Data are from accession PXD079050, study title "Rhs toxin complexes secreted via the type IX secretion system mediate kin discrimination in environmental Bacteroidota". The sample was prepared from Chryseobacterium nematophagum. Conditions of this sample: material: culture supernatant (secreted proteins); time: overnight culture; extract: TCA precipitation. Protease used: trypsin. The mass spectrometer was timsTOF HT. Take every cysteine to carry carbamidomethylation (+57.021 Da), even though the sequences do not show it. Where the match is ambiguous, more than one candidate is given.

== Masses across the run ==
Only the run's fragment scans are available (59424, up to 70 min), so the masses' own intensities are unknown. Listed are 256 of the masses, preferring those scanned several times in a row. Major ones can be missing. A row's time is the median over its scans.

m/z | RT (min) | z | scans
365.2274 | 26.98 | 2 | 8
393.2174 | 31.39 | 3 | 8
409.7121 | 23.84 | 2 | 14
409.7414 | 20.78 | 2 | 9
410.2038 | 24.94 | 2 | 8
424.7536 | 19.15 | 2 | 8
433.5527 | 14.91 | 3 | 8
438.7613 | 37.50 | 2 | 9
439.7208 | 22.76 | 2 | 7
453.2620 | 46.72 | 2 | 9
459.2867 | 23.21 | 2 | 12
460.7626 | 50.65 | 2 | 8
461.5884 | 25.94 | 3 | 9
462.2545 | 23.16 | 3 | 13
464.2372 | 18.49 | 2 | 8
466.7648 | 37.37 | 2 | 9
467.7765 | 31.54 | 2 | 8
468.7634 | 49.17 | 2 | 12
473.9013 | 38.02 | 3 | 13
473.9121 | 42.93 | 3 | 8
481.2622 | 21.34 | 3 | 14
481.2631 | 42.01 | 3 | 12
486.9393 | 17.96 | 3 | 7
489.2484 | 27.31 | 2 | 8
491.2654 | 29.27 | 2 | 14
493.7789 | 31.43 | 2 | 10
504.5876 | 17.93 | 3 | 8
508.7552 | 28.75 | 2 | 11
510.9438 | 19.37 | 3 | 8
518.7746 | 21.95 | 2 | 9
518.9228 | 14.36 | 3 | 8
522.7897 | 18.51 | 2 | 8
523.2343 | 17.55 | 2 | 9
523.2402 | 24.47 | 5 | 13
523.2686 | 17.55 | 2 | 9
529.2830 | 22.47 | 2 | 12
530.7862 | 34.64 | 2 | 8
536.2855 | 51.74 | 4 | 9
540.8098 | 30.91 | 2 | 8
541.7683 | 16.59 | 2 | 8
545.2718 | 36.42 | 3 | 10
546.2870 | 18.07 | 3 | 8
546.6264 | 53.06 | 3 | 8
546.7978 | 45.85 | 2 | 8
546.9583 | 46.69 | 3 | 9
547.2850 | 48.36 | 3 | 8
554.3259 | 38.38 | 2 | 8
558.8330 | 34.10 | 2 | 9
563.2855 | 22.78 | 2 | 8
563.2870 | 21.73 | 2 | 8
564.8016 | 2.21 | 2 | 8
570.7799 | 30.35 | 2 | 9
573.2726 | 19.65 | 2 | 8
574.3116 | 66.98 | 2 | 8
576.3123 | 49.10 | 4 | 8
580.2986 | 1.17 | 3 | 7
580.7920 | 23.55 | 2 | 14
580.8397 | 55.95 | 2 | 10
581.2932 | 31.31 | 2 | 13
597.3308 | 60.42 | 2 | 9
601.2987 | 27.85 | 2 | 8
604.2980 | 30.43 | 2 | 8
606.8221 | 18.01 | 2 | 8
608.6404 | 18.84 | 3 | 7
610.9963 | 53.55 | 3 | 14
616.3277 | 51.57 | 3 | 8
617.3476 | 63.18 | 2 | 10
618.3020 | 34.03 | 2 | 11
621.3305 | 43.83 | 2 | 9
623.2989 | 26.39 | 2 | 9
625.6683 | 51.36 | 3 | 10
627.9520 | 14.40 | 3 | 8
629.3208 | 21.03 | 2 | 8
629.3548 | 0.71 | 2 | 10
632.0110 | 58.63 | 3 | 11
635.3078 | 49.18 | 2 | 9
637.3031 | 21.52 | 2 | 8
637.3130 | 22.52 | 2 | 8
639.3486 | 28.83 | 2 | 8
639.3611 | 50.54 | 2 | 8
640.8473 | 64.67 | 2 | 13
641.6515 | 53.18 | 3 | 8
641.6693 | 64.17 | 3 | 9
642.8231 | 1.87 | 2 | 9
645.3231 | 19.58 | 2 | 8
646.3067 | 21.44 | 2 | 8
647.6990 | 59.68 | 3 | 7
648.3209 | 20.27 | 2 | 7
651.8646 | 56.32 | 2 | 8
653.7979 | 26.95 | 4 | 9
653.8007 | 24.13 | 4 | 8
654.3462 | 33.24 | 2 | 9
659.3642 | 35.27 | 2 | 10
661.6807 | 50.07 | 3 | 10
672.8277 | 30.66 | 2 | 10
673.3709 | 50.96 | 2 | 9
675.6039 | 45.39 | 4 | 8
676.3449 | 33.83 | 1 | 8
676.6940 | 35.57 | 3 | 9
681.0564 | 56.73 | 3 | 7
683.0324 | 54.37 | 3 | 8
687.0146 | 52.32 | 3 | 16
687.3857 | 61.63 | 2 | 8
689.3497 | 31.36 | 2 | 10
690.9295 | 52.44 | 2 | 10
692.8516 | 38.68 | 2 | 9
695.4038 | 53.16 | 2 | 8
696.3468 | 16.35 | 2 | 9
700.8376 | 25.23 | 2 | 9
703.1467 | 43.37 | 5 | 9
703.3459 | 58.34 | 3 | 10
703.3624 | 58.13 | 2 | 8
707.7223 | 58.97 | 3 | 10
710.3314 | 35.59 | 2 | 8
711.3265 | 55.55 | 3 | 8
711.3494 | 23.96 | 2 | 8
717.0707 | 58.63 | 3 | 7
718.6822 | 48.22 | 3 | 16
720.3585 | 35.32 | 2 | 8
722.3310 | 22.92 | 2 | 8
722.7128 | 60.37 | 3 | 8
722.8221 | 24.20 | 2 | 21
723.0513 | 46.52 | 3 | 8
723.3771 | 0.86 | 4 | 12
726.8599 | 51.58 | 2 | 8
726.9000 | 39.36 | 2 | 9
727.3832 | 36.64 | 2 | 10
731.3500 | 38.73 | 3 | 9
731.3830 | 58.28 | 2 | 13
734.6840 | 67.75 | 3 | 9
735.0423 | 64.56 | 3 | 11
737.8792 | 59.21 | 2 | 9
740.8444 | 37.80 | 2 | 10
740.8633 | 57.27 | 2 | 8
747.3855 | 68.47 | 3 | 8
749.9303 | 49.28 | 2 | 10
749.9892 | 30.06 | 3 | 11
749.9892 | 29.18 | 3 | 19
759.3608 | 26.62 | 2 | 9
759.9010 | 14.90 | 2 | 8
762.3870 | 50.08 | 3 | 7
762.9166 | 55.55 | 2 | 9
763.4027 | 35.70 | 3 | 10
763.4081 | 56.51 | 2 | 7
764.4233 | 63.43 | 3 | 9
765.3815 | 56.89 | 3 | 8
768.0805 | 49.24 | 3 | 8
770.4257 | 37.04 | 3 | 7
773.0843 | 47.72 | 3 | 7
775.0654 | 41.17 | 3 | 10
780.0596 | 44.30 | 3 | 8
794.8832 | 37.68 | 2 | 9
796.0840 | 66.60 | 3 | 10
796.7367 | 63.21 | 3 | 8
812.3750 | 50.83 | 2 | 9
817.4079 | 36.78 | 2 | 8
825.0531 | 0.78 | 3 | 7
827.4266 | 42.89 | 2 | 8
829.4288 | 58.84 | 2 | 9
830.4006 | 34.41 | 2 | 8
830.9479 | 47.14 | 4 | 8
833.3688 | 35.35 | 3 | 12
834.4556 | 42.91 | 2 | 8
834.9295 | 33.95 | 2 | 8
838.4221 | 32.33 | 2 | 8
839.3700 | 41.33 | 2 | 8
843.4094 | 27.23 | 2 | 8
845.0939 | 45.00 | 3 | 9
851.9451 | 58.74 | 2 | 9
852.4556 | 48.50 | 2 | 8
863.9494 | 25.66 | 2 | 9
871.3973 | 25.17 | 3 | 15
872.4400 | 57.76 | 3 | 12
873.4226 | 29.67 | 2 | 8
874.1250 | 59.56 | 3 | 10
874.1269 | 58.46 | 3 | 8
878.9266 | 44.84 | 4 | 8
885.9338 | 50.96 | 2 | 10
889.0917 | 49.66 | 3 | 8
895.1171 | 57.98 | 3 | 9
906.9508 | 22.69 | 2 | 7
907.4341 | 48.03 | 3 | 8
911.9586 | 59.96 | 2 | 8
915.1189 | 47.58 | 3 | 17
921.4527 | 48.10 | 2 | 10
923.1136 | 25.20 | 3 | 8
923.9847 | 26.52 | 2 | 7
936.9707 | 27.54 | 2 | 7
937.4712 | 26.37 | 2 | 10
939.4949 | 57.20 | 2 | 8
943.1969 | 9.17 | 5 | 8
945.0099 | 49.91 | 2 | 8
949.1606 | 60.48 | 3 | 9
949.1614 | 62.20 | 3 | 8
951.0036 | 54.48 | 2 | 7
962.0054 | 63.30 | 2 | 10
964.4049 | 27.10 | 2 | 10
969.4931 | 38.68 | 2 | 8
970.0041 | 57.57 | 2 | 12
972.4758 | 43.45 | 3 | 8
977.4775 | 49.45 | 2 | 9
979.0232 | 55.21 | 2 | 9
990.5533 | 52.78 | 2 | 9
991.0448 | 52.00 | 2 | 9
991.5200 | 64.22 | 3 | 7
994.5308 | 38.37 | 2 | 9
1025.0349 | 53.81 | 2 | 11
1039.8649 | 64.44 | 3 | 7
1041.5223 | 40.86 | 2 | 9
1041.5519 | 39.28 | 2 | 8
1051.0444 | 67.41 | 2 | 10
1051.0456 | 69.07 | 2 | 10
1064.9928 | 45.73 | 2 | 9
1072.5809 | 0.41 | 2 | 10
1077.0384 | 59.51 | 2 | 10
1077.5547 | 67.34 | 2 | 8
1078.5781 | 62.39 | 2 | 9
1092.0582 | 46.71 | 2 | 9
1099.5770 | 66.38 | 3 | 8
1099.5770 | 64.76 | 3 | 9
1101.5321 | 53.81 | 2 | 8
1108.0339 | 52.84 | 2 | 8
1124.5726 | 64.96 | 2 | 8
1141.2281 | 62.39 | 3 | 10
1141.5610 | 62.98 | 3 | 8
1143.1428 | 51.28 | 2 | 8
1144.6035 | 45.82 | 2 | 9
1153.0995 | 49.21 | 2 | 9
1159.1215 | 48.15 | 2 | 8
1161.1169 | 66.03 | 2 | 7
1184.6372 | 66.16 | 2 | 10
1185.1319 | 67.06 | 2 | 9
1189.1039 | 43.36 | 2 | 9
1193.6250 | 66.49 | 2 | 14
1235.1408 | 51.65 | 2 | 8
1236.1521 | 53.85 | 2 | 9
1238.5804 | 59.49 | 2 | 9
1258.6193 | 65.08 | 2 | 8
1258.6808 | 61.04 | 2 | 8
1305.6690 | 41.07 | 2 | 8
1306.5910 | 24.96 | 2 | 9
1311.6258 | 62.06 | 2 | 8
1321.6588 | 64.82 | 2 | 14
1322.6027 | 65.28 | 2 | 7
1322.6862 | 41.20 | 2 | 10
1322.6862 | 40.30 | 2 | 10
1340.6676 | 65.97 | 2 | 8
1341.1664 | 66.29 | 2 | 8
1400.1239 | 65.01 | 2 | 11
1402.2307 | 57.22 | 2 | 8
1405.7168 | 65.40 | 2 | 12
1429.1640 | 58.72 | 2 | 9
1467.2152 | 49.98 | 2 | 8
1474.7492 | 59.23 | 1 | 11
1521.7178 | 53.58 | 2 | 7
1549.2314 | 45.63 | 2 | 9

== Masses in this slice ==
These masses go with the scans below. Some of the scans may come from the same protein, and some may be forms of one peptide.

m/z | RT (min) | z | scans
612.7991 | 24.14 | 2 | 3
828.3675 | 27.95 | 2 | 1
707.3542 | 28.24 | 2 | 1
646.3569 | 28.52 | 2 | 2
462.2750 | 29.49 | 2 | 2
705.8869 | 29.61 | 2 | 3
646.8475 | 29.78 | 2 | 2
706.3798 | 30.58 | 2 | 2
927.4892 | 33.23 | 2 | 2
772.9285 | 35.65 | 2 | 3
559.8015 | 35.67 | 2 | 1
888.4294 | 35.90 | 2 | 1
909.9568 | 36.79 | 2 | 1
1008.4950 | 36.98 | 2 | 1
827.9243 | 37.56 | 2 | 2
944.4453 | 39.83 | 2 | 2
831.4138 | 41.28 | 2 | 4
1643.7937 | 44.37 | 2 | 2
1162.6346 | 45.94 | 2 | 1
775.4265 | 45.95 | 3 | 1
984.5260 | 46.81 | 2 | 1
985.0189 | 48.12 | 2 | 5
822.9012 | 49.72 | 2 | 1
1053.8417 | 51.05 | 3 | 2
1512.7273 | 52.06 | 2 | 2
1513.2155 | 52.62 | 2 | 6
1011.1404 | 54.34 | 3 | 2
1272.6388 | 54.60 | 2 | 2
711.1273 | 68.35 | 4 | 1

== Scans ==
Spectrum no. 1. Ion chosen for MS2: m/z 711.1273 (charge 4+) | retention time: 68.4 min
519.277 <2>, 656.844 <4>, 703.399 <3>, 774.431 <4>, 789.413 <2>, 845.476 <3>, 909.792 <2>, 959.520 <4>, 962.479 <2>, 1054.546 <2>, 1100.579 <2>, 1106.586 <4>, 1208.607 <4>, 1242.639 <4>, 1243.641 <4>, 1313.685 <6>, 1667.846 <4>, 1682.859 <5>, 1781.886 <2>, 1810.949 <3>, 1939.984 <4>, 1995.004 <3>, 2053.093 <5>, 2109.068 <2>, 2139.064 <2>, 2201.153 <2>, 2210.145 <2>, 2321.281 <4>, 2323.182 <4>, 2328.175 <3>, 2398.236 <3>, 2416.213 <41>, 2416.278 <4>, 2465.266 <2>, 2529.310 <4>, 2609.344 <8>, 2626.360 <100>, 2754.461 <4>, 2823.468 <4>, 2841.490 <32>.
Marked peaks:
519.277 y5
703.399 y7
774.431 y8
789.413 b7
845.476 y9
959.520 y10
1100.579 y19^2+
1106.586 y11
1208.607 y21^2+
1243.641 y12
1313.685 y23^2+
1682.859 y15
1810.949 y16
1939.984 y17
2053.093 y18
2139.064 b18
2210.145 b19
2323.182 b20
2398.236 y21-H2O
2416.213 y21
2529.310 y22
2609.344 y23-NH3
2626.360 y23
2754.461 y24
2841.490 prec
Interpretation: SKPISEFIEKYYLHFNAAALVDASK (firm, 99%)
From: Deoxyhypusine synthase (D1632_16825, A0A3M7L6Z5)

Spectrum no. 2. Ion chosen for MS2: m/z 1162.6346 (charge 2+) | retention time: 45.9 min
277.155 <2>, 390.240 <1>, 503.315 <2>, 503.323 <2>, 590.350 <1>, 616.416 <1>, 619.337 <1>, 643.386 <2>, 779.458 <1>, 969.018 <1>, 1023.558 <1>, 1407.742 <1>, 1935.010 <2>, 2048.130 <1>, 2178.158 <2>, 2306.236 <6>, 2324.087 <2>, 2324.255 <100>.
Marked peaks:
277.155 b2
390.240 b3
503.315 y4
503.323 b4
590.350 b5
643.386 b6-H2O
779.458 y6
1407.742 y12
1935.010 y18
2048.130 y19
2178.158 b20
2324.255 prec
Interpretation: YLIISAANATNGNELYIKDLK (good, 90%)
From: prolyl oligopeptidase (D1632_01215, A0A3M7LGG9)

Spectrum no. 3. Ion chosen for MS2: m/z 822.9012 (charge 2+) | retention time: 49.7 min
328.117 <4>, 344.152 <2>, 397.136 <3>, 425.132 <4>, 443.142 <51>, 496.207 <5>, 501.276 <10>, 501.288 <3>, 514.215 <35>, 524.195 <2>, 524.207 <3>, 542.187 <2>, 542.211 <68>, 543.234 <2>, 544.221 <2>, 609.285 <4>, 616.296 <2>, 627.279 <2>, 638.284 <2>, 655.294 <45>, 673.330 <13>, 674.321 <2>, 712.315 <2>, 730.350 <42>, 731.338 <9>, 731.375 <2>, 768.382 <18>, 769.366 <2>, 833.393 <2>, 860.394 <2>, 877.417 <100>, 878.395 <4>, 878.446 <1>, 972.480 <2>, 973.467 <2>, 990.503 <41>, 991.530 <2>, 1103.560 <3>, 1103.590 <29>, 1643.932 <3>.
Marked peaks:
328.117 b3
425.132 b4-H2O
443.142 b4
501.276 y4
514.215 a5
524.195 b5-H2O
542.211 b5
655.294 b6
673.330 y6
730.350 y7
768.382 b7
860.394 y8-NH3
877.417 y8
972.480 b9
973.467 y9-NH3
990.503 y9
1103.590 y10
Interpretation: [-17.0265]-QSEDVLIFGGDQTPR (firm, 99%)
From: prolyl oligopeptidase (D1632_01215, A0A3M7LGG9)

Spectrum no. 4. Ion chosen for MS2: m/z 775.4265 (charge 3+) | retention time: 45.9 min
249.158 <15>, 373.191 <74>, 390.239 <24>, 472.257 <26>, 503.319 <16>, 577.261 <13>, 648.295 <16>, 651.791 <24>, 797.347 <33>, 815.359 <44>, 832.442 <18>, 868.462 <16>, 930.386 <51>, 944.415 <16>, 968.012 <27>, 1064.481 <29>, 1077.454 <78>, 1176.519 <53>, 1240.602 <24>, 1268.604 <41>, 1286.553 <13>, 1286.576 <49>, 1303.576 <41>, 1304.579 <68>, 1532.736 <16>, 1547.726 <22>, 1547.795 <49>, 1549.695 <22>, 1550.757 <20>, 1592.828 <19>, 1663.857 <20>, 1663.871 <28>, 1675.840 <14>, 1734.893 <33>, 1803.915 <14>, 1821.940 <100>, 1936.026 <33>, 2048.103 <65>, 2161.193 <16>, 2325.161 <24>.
Same neutral mass as scan 2, at another charge and at about the same time. Shared peaks include that scan's b3, b4 and y19.
Marked peaks:
249.158 a2
390.239 b3
503.319 b4
832.442 y15^2+
968.012 y18^2+
1592.828 y14
1663.871 y15
1734.893 y16
1803.915 b17-H2O
1821.940 b17
2048.103 y19
2161.193 y20
Interpretation: YLIISAANATNGNELYIKDLK (good, 90%)
From: prolyl oligopeptidase (D1632_01215, A0A3M7LGG9)

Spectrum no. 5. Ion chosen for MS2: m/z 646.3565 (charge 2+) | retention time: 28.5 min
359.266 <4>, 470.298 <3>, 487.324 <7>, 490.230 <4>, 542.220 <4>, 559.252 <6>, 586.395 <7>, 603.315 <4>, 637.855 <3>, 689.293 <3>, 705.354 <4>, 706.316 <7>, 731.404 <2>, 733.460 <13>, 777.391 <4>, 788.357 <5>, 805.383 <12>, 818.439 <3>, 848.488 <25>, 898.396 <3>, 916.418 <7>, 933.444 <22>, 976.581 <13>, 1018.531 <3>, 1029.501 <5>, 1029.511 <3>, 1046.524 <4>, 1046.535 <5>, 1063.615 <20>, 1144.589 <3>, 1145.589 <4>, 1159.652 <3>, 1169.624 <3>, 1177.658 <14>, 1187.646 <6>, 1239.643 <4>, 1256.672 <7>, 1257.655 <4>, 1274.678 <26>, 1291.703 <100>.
Marked peaks:
359.266 y3
470.298 y4-NH3
487.324 y4
490.230 internal-DFVQ
542.220 b5-NH3
559.252 b5
586.395 y5
689.293 b6-NH3
706.316 b6
733.460 y6
777.391 a7
788.357 b7-NH3
805.383 b7
848.488 y7
916.418 b8-NH3
933.444 b8
976.581 y8
1018.531 a9
1029.501 b9-NH3
1046.524 b9
1063.615 y9
1145.589 b10
1159.652 y10-H2O
1177.658 y10
1291.703 prec
Interpretation: NNSKDFVQIVK (firm, 99%)
From: prolyl oligopeptidase (D1632_01215, A0A3M7LGG9)

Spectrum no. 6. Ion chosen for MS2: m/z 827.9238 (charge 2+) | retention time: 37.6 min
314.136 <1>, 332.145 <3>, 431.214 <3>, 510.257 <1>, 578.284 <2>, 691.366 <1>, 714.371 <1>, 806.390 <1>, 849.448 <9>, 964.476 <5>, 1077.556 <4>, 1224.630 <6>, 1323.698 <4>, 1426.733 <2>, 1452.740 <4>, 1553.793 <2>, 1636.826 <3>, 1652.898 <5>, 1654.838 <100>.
Marked peaks:
314.136 b3-H2O
332.145 b3
431.214 b4
510.257 y4
578.284 b5
691.366 b6
806.390 b7
849.448 y7
964.476 y8
1077.556 y9
1224.630 y10
1323.698 y11
1452.740 y12
1553.793 y13
1654.838 prec
Interpretation: TTEVFLDPNKFSEK (firm, 99%)
From: prolyl oligopeptidase (D1632_01215, A0A3M7LGG9)

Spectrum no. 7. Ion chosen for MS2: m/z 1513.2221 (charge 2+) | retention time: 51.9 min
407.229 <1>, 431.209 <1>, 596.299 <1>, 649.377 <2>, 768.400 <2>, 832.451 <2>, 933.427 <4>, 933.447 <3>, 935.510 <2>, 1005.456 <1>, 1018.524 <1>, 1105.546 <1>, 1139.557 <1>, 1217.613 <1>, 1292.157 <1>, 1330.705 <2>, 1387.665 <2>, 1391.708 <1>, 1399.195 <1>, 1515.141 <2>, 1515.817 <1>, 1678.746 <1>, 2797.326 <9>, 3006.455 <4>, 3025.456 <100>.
Marked peaks:
407.229 b4-NH3
649.377 b7-H2O
933.447 y9
1018.524 b10
1217.613 b13
1330.705 b14
2797.326 y29
Interpretation: INPVATAYSTAGAIGGWDSSTAPNGSWSASK via the M+1 peak (tentative, 55%)
From: Fibrobacter succinogenes major paralogous domain-containing protein (D1632_03365, A0A3M7LE72), if the peptide is right

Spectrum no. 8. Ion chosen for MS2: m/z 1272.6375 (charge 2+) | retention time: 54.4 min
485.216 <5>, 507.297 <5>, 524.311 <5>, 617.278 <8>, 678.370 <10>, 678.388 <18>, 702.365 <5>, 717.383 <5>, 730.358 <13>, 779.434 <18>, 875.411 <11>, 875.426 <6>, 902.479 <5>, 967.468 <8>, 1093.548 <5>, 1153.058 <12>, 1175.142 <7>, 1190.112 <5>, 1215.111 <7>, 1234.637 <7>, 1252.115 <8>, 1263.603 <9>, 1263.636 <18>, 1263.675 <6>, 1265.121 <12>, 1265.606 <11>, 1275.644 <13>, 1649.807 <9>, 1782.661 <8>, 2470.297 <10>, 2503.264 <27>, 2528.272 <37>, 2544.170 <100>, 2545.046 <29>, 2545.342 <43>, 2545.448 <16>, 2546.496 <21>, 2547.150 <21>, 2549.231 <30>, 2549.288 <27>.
Marked peaks:
524.311 y4
617.278 b5
678.388 y6
730.358 b6
779.434 y7
875.411 b7-H2O
1263.636 prec-H2O^2+
Interpretation: ETEKELYFSFTNYITPGTIYK (good, 90%)
From: prolyl oligopeptidase (D1632_01215, A0A3M7LGG9)

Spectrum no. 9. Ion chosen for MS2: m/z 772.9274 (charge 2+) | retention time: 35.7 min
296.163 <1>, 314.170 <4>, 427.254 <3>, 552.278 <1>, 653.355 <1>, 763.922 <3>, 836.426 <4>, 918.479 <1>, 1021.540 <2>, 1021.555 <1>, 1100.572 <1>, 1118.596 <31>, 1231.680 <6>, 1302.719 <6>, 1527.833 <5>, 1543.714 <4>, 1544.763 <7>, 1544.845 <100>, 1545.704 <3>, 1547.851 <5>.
Marked peaks:
296.163 b3-H2O
314.170 b3
427.254 b4
552.278 y6
763.922 prec-H2O^2+
836.426 y9
1021.540 y11
1118.596 y12
1231.680 y13
1302.719 y14
1544.845 prec
Interpretation: EIALPGKGNISGFGGK (good, 90%)
From: prolyl oligopeptidase (D1632_01215, A0A3M7LGG9)

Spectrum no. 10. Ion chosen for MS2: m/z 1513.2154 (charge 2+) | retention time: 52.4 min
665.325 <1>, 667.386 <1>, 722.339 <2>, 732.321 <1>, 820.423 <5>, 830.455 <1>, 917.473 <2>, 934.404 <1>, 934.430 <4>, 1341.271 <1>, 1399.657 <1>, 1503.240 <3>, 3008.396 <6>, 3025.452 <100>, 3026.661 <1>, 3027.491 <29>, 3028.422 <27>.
Marked peaks:
665.325 y6
667.386 b7
722.339 y7
830.455 b8
917.473 b9
934.430 y9
1399.657 y29^2+
Interpretation: INPVATAYSTAGAIGGWDSSTAPN[+0.9840]GSWSASK (tentative, 55%)
From: Fibrobacter succinogenes major paralogous domain-containing protein (D1632_03365, A0A3M7LE72), if the peptide is right

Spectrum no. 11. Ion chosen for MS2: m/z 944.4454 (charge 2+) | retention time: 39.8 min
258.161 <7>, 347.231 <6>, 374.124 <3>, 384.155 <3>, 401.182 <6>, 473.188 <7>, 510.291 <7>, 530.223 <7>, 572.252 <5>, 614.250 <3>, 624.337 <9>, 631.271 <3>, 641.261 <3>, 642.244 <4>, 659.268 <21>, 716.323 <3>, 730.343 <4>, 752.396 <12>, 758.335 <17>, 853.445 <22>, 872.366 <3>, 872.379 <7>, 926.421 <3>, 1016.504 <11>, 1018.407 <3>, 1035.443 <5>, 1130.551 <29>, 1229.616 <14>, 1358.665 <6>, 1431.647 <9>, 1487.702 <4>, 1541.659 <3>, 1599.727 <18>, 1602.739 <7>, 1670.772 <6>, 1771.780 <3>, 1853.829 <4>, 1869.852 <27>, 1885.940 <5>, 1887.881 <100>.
Marked peaks:
258.161 a2
347.231 y3
401.182 b3
473.188 internal-VDEE
510.291 y4
530.223 b4
624.337 y5
631.271 a5
641.261 b5-H2O
659.268 b5
730.343 a6
752.396 y6
758.335 b6
853.445 y7
872.379 b7
1016.504 y8
1018.407 b8-NH3
1035.443 b8
1130.551 y9
1229.616 y10
1358.665 y11
1487.702 y12
1541.659 b12
1602.739 y13
1887.881 prec
Interpretation: WVDEEVNYTQNYLSK (firm, 99%)
From: prolyl oligopeptidase (D1632_01215, A0A3M7LGG9)

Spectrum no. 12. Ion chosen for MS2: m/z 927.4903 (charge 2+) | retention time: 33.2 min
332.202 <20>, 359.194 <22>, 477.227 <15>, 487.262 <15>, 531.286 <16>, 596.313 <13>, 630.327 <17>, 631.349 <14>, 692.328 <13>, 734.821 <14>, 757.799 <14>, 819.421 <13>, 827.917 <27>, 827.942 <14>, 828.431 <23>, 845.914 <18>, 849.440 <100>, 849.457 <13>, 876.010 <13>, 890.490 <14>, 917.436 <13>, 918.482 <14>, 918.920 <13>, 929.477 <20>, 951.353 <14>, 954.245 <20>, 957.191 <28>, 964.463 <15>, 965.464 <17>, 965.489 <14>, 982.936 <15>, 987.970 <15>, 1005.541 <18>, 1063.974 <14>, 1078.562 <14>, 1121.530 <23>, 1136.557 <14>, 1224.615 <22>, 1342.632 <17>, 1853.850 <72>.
Relative to scan 6, the neutral mass is about 199.13 Da heavier. Shared peaks include that scan's y7, y8 and y10. Moved by the same mass: that scan's b3 to 531.286 (b5 here), b6 to 890.490 (b8 here), b7 to 1005.541 (b9 here).
Marked peaks:
477.227 internal-TEVF
487.262 internal-PNKF
531.286 b5
827.917 y14^2+
845.914 b15-NH3^2+
849.440 y7
890.490 b8
918.482 prec-H2O^2+
964.463 y8
965.464 y8 isotope
1005.541 b9
1224.615 y10
Interpretation: AKTTEVFLDPNKFSEK (good, 90%)
From: prolyl oligopeptidase (D1632_01215, A0A3M7LGG9)

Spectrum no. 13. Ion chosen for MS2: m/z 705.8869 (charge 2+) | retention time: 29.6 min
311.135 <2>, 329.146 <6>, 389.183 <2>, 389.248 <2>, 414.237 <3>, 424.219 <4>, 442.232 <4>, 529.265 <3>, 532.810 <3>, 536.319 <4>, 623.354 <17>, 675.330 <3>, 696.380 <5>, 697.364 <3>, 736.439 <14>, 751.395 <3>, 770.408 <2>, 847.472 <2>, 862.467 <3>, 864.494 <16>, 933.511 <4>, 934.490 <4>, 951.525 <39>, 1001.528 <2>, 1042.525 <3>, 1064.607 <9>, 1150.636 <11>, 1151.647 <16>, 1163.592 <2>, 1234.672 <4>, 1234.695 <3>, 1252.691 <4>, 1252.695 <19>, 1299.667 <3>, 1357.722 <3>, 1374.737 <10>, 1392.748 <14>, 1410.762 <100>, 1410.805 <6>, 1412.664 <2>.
Marked peaks:
329.146 b4-H2O
389.248 y3
442.232 b5-H2O
529.265 b6-H2O
532.810 y9^2+
536.319 y4
623.354 y5
675.330 b7
697.364 prec-NH3^2+
736.439 y6
770.408 b8-H2O
847.472 y7-NH3
864.494 y7
933.511 y8-H2O
934.490 y8-NH3
951.525 y8
1064.607 y9
1151.647 y10
1234.672 y11-H2O
1252.691 y11
1410.762 prec
Interpretation: GTTSLSQLSFNKK (firm, 99%)
From: prolyl oligopeptidase (D1632_01215, A0A3M7LGG9)

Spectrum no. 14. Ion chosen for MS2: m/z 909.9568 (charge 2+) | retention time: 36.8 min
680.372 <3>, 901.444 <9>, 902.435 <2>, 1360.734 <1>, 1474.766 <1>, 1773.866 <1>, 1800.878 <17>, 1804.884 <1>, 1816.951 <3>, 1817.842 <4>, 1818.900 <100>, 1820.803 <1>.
Marked peaks:
680.372 y12^2+
901.444 prec-NH3^2+
1474.766 y13
1818.900 prec
Interpretation: QSEDVLIFGGDQ[+0.9840]TPRR (tentative, 50%)
From: prolyl oligopeptidase (D1632_01215, A0A3M7LGG9), if the peptide is right

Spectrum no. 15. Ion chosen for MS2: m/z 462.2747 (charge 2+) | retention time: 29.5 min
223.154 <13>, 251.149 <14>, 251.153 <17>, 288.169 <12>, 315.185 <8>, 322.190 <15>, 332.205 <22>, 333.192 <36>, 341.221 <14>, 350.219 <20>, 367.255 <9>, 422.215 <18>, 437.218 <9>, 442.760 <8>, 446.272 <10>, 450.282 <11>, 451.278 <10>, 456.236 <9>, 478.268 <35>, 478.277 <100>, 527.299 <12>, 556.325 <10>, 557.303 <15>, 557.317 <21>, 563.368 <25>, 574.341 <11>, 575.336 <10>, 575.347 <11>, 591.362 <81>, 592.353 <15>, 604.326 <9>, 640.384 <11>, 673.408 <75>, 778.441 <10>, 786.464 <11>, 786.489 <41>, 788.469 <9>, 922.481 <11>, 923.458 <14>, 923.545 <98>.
Marked peaks:
223.154 a2
251.149 b2
332.205 b3-H2O
333.192 y2
341.221 internal-IVQ
350.219 b3
446.272 y3
450.282 a4
478.277 b4
527.299 internal-VQIW
556.325 y4-H2O
557.303 y4-NH3
563.368 a5
574.341 y4
591.362 b5
673.408 y5
786.489 y6
923.545 prec
Interpretation: HIVQIWK (firm, 99%)
From: Deoxyhypusine synthase (D1632_16825, A0A3M7L6Z5)

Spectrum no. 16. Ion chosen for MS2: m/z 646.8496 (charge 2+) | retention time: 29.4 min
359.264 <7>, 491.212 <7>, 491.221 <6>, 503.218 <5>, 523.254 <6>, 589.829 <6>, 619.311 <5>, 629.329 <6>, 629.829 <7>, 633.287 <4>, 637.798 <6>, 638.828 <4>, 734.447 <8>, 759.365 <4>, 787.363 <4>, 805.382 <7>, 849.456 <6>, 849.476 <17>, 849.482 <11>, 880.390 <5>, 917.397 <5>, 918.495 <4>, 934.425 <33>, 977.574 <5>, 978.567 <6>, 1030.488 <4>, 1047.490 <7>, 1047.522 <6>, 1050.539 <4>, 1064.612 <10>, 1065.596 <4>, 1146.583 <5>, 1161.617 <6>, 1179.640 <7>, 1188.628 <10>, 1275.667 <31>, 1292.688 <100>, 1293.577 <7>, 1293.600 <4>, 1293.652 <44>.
Compared with scan 5, this peptide measures about 0.99 Da heavier. Recurring here: scan 5's b7 and y3. Shifted by that mass: that scan's b8 to 934.425, b9 to 1047.522, b10 to 1146.583, y6 to 734.447, y7 to 849.476.
Marked peaks:
359.264 y3
491.212 internal-DFVQ[+0.9840]
589.829 y10^2+
734.447 y6
787.363 b7-H2O
805.382 b7
849.476 y7
917.397 b8-NH3
934.425 b8
977.574 y8
1030.488 b9-NH3
1047.522 b9
1064.612 y9
1146.583 b10
1161.617 y10-NH3
1292.688 prec
Interpretation: NNSKDFVQ[+0.9840]IVK (firm, 99%)
From: prolyl oligopeptidase (D1632_01215, A0A3M7LGG9)

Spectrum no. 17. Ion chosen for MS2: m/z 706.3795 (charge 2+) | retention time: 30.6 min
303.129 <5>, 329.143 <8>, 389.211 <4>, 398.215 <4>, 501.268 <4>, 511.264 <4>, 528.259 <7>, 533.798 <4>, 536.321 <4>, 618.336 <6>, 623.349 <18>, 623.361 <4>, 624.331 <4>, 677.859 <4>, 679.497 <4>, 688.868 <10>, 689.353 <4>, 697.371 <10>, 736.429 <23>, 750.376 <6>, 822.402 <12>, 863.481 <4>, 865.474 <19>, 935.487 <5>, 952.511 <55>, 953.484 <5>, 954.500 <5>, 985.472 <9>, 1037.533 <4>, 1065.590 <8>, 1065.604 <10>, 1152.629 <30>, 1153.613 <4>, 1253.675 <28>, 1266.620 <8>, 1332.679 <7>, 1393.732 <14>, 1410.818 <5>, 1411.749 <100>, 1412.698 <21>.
Relative to scan 13, the neutral mass is about 0.99 Da heavier. The peaks in common include that scan's y4, y5 and y6. Shifted by that mass: scan 13's y7 to 865.474, y8 to 952.511, y9 to 1065.590, y10 to 1152.629, y11 to 1253.675.
Marked peaks:
329.143 b4-H2O
536.321 y4
618.336 y11-H2O^2+
623.349 y5
677.859 y12^2+
697.371 prec-H2O^2+
736.429 y6
865.474 y7
935.487 y8-NH3
952.511 y8
1065.590 y9
1152.629 y10
1253.675 y11
Interpretation: GTTSLSQ[+0.9840]LSFNKK (firm, 99%)
From: prolyl oligopeptidase (D1632_01215, A0A3M7LGG9)

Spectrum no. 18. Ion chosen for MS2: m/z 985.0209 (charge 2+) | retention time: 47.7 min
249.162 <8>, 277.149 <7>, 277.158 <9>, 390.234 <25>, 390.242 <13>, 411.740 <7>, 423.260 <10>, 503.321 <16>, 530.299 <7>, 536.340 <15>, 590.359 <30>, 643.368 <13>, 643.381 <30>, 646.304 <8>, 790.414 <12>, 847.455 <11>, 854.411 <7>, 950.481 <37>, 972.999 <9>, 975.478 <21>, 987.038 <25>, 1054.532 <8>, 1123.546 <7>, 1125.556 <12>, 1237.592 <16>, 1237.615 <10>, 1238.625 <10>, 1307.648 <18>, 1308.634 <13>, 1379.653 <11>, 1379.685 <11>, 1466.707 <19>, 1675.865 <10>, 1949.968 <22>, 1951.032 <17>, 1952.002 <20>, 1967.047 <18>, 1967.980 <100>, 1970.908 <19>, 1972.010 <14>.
Marked peaks:
249.162 a2
277.158 b2
390.242 b3
423.260 y3
503.321 b4
536.340 y4
590.359 b5
643.381 b6-H2O
646.304 y12-NH3^2+
790.414 y15^2+
1123.546 y10
1237.615 y11
1238.625 y11 isotope
1308.634 y12
1379.685 y13
1466.707 y14
1675.865 y16-NH3
Interpretation: YLIISAANATN[+0.9840]GNELYIK (tentative, 45%); or YLIISAAN[+0.9840]ATNGNELYIK (tentative, 45%); or YLIISAANATNGN[+0.9840]ELYIK (speculative, 10%)
Positional isomers that this scan does not fully resolve.
From: prolyl oligopeptidase (D1632_01215, A0A3M7LGG9)

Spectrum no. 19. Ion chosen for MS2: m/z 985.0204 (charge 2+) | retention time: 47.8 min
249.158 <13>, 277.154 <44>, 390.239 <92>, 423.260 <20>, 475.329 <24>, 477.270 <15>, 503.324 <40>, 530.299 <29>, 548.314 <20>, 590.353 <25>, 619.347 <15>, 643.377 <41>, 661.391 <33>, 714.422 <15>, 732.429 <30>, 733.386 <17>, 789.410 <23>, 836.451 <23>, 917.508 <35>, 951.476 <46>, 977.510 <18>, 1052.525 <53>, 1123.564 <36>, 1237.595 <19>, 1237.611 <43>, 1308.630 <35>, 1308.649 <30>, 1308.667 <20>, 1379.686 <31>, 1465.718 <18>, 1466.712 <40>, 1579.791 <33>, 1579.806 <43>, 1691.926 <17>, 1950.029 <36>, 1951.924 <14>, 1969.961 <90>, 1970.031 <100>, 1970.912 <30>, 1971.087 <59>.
Compared with scan 2, the neutral mass is about 355.23 Da lighter. Shared peaks include scan 2's b2, b3, b4 and b5. Shifted by that mass: scan 2's y12 to 1052.525 (y9 here), y18 to 1579.791 (y15 here).
Marked peaks:
249.158 a2
277.154 b2
390.239 b3
423.260 y3
475.329 a4
503.324 b4
590.353 b5
643.377 b6-H2O
661.391 b6
714.422 b7-H2O
732.429 b7
836.451 y7
917.508 b9
951.476 y8
1052.525 y9
1123.564 y10
1237.611 y11
1308.649 y12
1379.686 y13
1466.712 y14
1579.791 y15
Interpretation: YLIISAANATN[+0.9840]GNELYIK (firm, 98%)
From: prolyl oligopeptidase (D1632_01215, A0A3M7LGG9)

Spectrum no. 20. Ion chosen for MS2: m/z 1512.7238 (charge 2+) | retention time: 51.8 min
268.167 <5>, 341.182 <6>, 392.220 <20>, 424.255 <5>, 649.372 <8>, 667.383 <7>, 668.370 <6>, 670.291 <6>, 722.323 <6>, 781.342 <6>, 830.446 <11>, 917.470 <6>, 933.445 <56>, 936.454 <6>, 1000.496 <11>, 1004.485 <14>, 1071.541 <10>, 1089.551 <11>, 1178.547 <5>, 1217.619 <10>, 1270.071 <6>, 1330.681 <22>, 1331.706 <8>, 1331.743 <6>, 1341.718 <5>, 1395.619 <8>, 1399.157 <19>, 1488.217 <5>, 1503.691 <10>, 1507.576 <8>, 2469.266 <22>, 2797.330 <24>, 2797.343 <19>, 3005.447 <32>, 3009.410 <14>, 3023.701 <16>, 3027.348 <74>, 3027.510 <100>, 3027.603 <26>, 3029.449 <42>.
Marked peaks:
268.167 internal-PVA
392.220 y4
424.255 b4
649.372 b7-H2O
667.383 b7
830.446 b8
917.470 b9
933.445 y9
1000.496 b10-H2O
1004.485 y10
1071.541 b11-H2O
1089.551 b11
1217.619 b13
1330.681 b14
1399.157 y29^2+
1503.691 prec-H2O^2+
2797.330 y29
Interpretation: INPVATAYSTAGAIGGWDSSTAPNGSWSASK (good, 90%)
From: Fibrobacter succinogenes major paralogous domain-containing protein (D1632_03365, A0A3M7LE72)

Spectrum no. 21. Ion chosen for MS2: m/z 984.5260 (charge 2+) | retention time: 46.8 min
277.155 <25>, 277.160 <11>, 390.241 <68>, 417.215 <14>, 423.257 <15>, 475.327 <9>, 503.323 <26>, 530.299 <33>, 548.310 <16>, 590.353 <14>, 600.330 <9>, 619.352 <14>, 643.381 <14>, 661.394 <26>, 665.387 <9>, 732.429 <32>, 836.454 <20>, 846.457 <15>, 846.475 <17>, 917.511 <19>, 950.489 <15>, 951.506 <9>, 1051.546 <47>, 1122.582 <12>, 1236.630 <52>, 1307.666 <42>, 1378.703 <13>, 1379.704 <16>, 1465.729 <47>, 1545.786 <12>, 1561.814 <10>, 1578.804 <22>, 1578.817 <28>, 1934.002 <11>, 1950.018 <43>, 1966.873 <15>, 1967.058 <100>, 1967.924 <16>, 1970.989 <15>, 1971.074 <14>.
Compared with scan 19, this peptide measures about 0.99 Da lighter. Shared peaks include that scan's b3, b4, b5, b6, b7, b9, y3 and y7. Moved by the same mass: that scan's y8 to 950.489, y9 to 1051.546, y10 to 1122.582, y11 to 1236.630, y12 to 1307.666.
Marked peaks:
277.155 b2
390.241 b3
423.257 y3
475.327 a4
503.323 b4
590.353 b5
643.381 b6-H2O
661.394 b6
665.387 y5
732.429 b7
836.454 y7
846.457 y16^2+
846.475 b8
917.511 b9
950.489 y8
1051.546 y9
1122.582 y10
1236.630 y11
1307.666 y12
1378.703 y13
1379.704 y13 isotope
1465.729 y14
1545.786 b15
1578.817 y15
Interpretation: YLIISAANATNGNELYIK (firm, 99%)
From: prolyl oligopeptidase (D1632_01215, A0A3M7LGG9)

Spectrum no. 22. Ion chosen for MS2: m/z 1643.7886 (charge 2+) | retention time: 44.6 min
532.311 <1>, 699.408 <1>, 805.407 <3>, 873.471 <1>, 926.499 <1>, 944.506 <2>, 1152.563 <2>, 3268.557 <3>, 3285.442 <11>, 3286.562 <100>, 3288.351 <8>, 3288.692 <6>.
Marked peaks:
532.311 y5
699.408 b7
805.407 y8
873.471 b9
926.499 b10-H2O
944.506 b10
1152.563 y11
Interpretation: ISNSIAISSAPNSSAFIDASSNPSYN[+0.9840]GTTNIGK (tentative, 55%)
From: Fibrobacter succinogenes major paralogous domain-containing protein (D1632_03365, A0A3M7LE72), if the peptide is right

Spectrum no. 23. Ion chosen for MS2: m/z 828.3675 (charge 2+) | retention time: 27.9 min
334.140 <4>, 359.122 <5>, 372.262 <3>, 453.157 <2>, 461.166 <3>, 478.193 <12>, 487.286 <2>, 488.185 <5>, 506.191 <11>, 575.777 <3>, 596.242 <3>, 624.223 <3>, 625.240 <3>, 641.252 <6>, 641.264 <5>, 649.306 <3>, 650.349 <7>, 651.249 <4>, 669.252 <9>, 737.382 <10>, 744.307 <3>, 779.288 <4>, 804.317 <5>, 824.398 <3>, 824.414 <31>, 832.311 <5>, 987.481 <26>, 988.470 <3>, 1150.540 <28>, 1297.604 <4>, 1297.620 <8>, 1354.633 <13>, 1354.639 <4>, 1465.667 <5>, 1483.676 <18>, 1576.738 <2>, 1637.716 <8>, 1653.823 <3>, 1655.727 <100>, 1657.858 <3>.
Marked peaks:
334.140 internal-EGF
359.122 b4
372.262 y3
478.193 a5
487.286 y4
488.185 b5-H2O
506.191 b5
575.777 y9^2+
641.252 a6
649.306 y10^2+
650.349 y5
651.249 b6-H2O
669.252 b6
737.382 y6
804.317 a7
824.414 y7
832.311 b7
987.481 y8
1150.540 y9
1297.604 y10
1354.633 y11
1465.667 y12-H2O
1483.676 y12
1655.727 prec
Interpretation: GDEGFYYSSYDKPK (firm, 99%)
From: prolyl oligopeptidase (D1632_01215, A0A3M7LGG9)

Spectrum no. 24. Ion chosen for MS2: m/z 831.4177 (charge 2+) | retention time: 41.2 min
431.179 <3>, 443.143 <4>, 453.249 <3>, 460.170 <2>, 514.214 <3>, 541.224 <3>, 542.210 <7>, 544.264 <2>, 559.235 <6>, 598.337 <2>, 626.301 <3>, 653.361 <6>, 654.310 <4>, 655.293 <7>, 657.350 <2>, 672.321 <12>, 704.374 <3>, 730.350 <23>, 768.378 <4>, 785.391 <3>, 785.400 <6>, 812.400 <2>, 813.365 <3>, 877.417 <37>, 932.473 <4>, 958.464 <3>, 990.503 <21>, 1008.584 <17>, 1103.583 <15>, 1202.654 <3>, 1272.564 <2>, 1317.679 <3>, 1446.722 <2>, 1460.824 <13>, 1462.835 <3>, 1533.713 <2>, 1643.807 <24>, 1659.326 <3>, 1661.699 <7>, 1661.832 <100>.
Relative to scan 3, the neutral mass is about 17.03 Da heavier. Shared peaks include scan 3's y7, y8, y9 and y10. Shifted by that mass: that scan's b4 to 460.170, b5 to 559.235, b6 to 672.321, b7 to 785.400.
Marked peaks:
431.179 internal-SEDV
443.143 b4-NH3
460.170 b4
541.224 b5-H2O
542.210 b5-NH3
559.235 b5
654.310 b6-H2O
655.293 b6-NH3
672.321 b6
730.350 y7
768.378 b7-NH3
785.400 b7
877.417 y8
932.473 b8
990.503 y9
1103.583 y10
1202.654 y11
1272.564 b12-NH3
1317.679 y12
1446.722 y13
Interpretation: QSEDVLIFGGDQTPR (firm, 99%)
From: prolyl oligopeptidase (D1632_01215, A0A3M7LGG9)

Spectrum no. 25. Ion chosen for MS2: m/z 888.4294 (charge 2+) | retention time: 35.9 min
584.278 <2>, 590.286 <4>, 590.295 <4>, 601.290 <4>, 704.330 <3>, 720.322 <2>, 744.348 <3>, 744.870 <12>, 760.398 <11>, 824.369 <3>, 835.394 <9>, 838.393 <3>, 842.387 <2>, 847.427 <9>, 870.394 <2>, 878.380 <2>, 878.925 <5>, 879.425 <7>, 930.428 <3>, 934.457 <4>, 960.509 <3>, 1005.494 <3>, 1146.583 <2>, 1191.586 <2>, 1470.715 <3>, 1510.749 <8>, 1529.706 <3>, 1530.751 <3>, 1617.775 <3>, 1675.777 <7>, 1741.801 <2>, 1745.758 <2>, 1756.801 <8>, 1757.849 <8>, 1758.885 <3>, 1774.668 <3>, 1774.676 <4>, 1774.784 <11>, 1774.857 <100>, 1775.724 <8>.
Marked peaks:
720.322 y6
879.425 prec-H2O^2+
934.457 y8
1005.494 y9
1191.586 y10
Interpretation: VPTSAEWATLN[+0.9840]TNNTR (speculative, 25%); or VPTSAEWATLNTN[+0.9840]NTR (speculative, 25%); or VPTSAEWATLNTNN[+0.9840]TR (speculative, 20%)
Positional isomers that this scan does not fully resolve.
From: Fibrobacter succinogenes major paralogous domain-containing protein (D1632_03365, A0A3M7LE72), if the peptide is right

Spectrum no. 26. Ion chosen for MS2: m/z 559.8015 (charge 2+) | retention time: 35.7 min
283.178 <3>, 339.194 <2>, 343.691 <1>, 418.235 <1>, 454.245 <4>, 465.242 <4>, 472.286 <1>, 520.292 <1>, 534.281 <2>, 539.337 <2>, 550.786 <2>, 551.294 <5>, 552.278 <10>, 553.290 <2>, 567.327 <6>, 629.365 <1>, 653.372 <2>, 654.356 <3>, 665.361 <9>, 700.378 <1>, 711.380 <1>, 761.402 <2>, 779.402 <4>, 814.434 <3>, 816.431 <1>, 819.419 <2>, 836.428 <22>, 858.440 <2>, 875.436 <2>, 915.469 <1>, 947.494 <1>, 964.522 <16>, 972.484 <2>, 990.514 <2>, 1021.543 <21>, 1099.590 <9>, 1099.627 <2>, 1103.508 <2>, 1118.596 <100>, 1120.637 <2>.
Against scan 9, the neutral mass is about 426.25 Da lighter. Recurring here: that scan's y6, y9 and y11.
Marked peaks:
283.178 b3
454.245 b5
465.242 y5
551.294 prec-NH3^2+
552.278 y6
567.327 b6
654.356 b7
665.361 y7
711.380 b8
761.402 y8-H2O
779.402 y8
836.428 y9
858.440 b9
915.469 b10
947.494 y10-NH3
964.522 y10
972.484 b11
1021.543 y11
1118.596 prec
Interpretation: PGKGNISGFGGK (firm, 99%)
From: prolyl oligopeptidase (D1632_01215, A0A3M7LGG9)

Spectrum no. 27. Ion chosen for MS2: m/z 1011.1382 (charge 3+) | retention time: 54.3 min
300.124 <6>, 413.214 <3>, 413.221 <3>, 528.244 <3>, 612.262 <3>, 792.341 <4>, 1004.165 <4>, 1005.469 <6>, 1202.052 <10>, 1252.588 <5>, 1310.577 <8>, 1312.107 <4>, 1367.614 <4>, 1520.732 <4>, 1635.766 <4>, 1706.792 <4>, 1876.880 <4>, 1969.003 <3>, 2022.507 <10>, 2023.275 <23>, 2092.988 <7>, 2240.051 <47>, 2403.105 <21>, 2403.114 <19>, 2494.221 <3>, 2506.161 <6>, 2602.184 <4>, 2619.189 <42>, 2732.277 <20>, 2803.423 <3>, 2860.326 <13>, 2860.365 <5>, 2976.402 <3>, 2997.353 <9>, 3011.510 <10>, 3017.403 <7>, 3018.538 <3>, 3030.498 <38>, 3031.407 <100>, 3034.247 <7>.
Marked peaks:
413.214 b4
528.244 b5
612.262 b6-NH3
792.341 b7
1005.469 y9
1202.052 y21^2+
1252.588 y22^2+
1520.732 y13
1635.766 y14
1706.792 y15
1876.880 y17
2092.988 y19
2240.051 y20
2403.114 y21
2602.184 y23-NH3
2619.189 y23
2732.277 y24
2860.326 y25
3031.407 prec
Interpretation: GNQIDTYFDTAVADPFRDLENDSQATK (good, 90%)
From: prolyl oligopeptidase (D1632_01215, A0A3M7LGG9)

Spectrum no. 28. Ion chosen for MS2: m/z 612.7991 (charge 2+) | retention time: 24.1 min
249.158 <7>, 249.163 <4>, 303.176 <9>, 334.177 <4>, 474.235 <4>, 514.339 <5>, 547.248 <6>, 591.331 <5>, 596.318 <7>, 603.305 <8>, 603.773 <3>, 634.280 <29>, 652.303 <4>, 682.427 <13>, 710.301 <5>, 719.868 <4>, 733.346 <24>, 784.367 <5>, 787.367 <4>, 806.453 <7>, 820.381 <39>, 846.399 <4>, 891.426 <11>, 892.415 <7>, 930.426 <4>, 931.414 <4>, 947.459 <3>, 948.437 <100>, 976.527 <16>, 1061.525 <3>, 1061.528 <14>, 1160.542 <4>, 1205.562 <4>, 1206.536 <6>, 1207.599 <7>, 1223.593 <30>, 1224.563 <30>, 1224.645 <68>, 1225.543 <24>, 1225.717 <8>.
Marked peaks:
249.158 a2
303.176 y2
334.177 b3
474.235 b5-H2O
547.248 y4
634.280 y5
733.346 y6
820.381 y7
891.426 y8
930.426 y9-H2O
931.414 y9-NH3
948.437 y9
1061.525 y10
Interpretation: YLGASVSEDQR (firm, 99%)
From: prolyl oligopeptidase (D1632_01215, A0A3M7LGG9)

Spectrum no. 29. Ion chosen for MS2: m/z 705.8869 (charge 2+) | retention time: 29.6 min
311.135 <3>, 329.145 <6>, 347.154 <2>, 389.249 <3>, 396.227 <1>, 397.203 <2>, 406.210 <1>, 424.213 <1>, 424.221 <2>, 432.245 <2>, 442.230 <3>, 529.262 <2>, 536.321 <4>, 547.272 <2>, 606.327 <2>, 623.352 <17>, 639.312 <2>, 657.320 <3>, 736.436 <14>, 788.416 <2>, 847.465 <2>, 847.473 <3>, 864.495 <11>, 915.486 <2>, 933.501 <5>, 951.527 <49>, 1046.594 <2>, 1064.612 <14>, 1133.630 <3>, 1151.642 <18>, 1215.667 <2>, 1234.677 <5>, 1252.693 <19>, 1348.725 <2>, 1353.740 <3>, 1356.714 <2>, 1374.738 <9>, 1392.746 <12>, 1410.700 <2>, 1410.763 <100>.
The same precursor as scan 13 and at about the same time. Recurring here: that scan's y4, y5, y6, y7, y8, y9, y10 and y11.
Marked peaks:
329.145 b4-H2O
347.154 b4
389.249 y3
442.230 b5-H2O
529.262 b6-H2O
536.321 y4
547.272 b6
606.327 y5-NH3
623.352 y5
657.320 b7-H2O
736.436 y6
788.416 b8
847.465 y7-NH3
864.495 y7
951.527 y8
1046.594 y9-H2O
1064.612 y9
1133.630 y10-H2O
1151.642 y10
1234.677 y11-H2O
1252.693 y11
1353.740 y12
1410.763 prec
Interpretation: GTTSLSQLSFNKK (firm, 99%)
From: prolyl oligopeptidase (D1632_01215, A0A3M7LGG9)

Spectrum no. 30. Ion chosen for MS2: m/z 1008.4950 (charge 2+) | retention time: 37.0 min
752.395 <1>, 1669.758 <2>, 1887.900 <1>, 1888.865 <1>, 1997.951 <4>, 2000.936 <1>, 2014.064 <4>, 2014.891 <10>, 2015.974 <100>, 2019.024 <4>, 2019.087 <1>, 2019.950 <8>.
Marked peaks:
752.395 y6
1669.758 b13
1887.900 y15
2015.974 prec
Interpretation: KWVDEEVNYTQNYLSK (tentative, 60%)
From: prolyl oligopeptidase (D1632_01215, A0A3M7LGG9), if the peptide is right

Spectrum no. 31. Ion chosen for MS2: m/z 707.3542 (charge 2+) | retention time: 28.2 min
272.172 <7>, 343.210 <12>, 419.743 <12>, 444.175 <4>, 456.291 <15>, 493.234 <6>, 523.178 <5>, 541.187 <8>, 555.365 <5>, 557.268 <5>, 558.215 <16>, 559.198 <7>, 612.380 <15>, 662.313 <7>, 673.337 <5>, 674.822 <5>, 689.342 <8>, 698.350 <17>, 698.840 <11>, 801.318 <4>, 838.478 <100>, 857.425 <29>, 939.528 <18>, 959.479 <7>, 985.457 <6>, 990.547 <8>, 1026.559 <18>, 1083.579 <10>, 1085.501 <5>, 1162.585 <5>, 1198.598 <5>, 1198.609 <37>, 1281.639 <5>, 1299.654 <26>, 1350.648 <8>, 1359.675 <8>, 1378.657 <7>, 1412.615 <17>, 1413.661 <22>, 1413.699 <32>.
Marked peaks:
557.268 b5
673.337 y5
698.350 prec-H2O^2+
698.840 prec-NH3^2+
857.425 y7
1198.598 y10
1413.699 prec
Interpretation: TNINNPSPENWK (good, 90%)
From: prolyl oligopeptidase (D1632_01215, A0A3M7LGG9)

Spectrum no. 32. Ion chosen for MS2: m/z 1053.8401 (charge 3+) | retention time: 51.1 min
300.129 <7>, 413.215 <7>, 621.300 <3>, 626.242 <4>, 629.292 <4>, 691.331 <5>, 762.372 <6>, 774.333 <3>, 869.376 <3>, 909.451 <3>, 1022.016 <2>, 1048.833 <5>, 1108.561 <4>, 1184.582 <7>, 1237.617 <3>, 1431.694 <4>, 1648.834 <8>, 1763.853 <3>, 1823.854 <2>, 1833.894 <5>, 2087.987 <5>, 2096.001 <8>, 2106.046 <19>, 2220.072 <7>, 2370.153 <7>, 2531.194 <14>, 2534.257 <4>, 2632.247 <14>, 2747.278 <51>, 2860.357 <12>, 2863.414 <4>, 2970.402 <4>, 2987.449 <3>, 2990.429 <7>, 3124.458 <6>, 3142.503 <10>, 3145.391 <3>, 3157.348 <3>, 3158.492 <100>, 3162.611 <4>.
Compared with scan 27, this peptide measures about 128.11 Da heavier. Shared peaks include scan 27's b4. Moved by the same mass: that scan's y13 to 1648.834 (y14 here), y14 to 1763.853 (y15 here), y21 to 2531.194 (y22 here), y23 to 2747.278 (y24 here), y24 to 2860.357 (y25 here).
Marked peaks:
300.129 b3
413.215 b4
629.292 b6
774.333 b7-H2O
909.451 y16-NH3^2+
1184.582 y21^2+
1648.834 y14
1763.853 y15
2106.046 y19
2531.194 y22
2632.247 y23
2747.278 y24
2860.357 y25
2970.402 y26-H2O
Interpretation: GNQIDTYFDTAVADPFRDLENDSQATKK (good, 90%)
From: prolyl oligopeptidase (D1632_01215, A0A3M7LGG9)

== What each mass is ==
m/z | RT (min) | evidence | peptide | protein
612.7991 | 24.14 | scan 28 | YLGASVSEDQR | prolyl oligopeptidase (A0A3M7LGG9)
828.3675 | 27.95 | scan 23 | GDEGFYYSSYDKPK | prolyl oligopeptidase (A0A3M7LGG9)
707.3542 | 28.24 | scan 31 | TNINNPSPENWK | prolyl oligopeptidase (A0A3M7LGG9)
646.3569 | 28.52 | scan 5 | NNSKDFVQIVK | prolyl oligopeptidase (A0A3M7LGG9)
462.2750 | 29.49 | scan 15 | HIVQIWK | Deoxyhypusine synthase (A0A3M7L6Z5)
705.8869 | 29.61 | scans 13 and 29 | GTTSLSQLSFNKK | prolyl oligopeptidase (A0A3M7LGG9)
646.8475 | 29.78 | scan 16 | NNSKDFVQ[+0.9840]IVK | prolyl oligopeptidase (A0A3M7LGG9)
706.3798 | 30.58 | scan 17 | GTTSLSQ[+0.9840]LSFNKK | prolyl oligopeptidase (A0A3M7LGG9)
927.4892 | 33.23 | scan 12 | AKTTEVFLDPNKFSEK | prolyl oligopeptidase (A0A3M7LGG9)
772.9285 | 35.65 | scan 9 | EIALPGKGNISGFGGK | prolyl oligopeptidase (A0A3M7LGG9)
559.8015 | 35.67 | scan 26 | PGKGNISGFGGK | prolyl oligopeptidase (A0A3M7LGG9)
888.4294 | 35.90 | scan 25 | VPTSAEWATLN[+0.9840]TNNTR (only a guess) | Fibrobacter succinogenes major paralogous domain-containing protein (A0A3M7LE72), if the peptide is right
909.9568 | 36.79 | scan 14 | QSEDVLIFGGDQ[+0.9840]TPRR (uncertain) | prolyl oligopeptidase (A0A3M7LGG9), if the peptide is right
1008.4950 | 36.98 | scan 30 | KWVDEEVNYTQNYLSK (uncertain) | prolyl oligopeptidase (A0A3M7LGG9), if the peptide is right
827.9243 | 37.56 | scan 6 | TTEVFLDPNKFSEK | prolyl oligopeptidase (A0A3M7LGG9)
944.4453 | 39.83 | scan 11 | WVDEEVNYTQNYLSK | prolyl oligopeptidase (A0A3M7LGG9)
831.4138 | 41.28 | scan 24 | QSEDVLIFGGDQTPR | prolyl oligopeptidase (A0A3M7LGG9)
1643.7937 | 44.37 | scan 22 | ISNSIAISSAPNSSAFIDASSNPSYN[+0.9840]GTTNIGK (uncertain) | Fibrobacter succinogenes major paralogous domain-containing protein (A0A3M7LE72), if the peptide is right
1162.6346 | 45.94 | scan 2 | YLIISAANATNGNELYIKDLK | prolyl oligopeptidase (A0A3M7LGG9)
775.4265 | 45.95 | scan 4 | YLIISAANATNGNELYIKDLK | prolyl oligopeptidase (A0A3M7LGG9)
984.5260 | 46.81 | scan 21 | YLIISAANATNGNELYIK | prolyl oligopeptidase (A0A3M7LGG9)
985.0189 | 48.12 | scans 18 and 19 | YLIISAANATN[+0.9840]GNELYIK | prolyl oligopeptidase (A0A3M7LGG9)
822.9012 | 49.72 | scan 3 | [-17.0265]-QSEDVLIFGGDQTPR | prolyl oligopeptidase (A0A3M7LGG9)
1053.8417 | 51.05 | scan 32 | GNQIDTYFDTAVADPFRDLENDSQATKK | prolyl oligopeptidase (A0A3M7LGG9)
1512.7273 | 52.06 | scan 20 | INPVATAYSTAGAIGGWDSSTAPNGSWSASK | Fibrobacter succinogenes major paralogous domain-containing protein (A0A3M7LE72)
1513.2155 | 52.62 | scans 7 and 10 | INPVATAYSTAGAIGGWDSSTAPN[+0.9840]GSWSASK (uncertain) | Fibrobacter succinogenes major paralogous domain-containing protein (A0A3M7LE72), if the peptide is right
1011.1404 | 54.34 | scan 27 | GNQIDTYFDTAVADPFRDLENDSQATK | prolyl oligopeptidase (A0A3M7LGG9)
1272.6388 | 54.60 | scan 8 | ETEKELYFSFTNYITPGTIYK | prolyl oligopeptidase (A0A3M7LGG9)
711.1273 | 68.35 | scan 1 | SKPISEFIEKYYLHFNAAALVDASK | Deoxyhypusine synthase (A0A3M7L6Z5)

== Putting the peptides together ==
- Scans 1 and 15: 2 peptides of Deoxyhypusine synthase (D1632_16825, A0A3M7L6Z5). These scans cover residues 2-26 and 129-135 of its 324 residues.
- Scans 2, 3, 4, 5, 6, 8, 9, 11, 12, 13, 16, 17, 18, 19, 21, 23, 24, 26, 27, 28, 29, 31 and 32: 16 peptides of prolyl oligopeptidase (D1632_01215, A0A3M7LGG9). These scans cover residues 31-73, 124-152, 197-210, 233-247, 249-291, 323-334 and 377-413 of its 701 residues. Scans 14 and 30 may belong here too.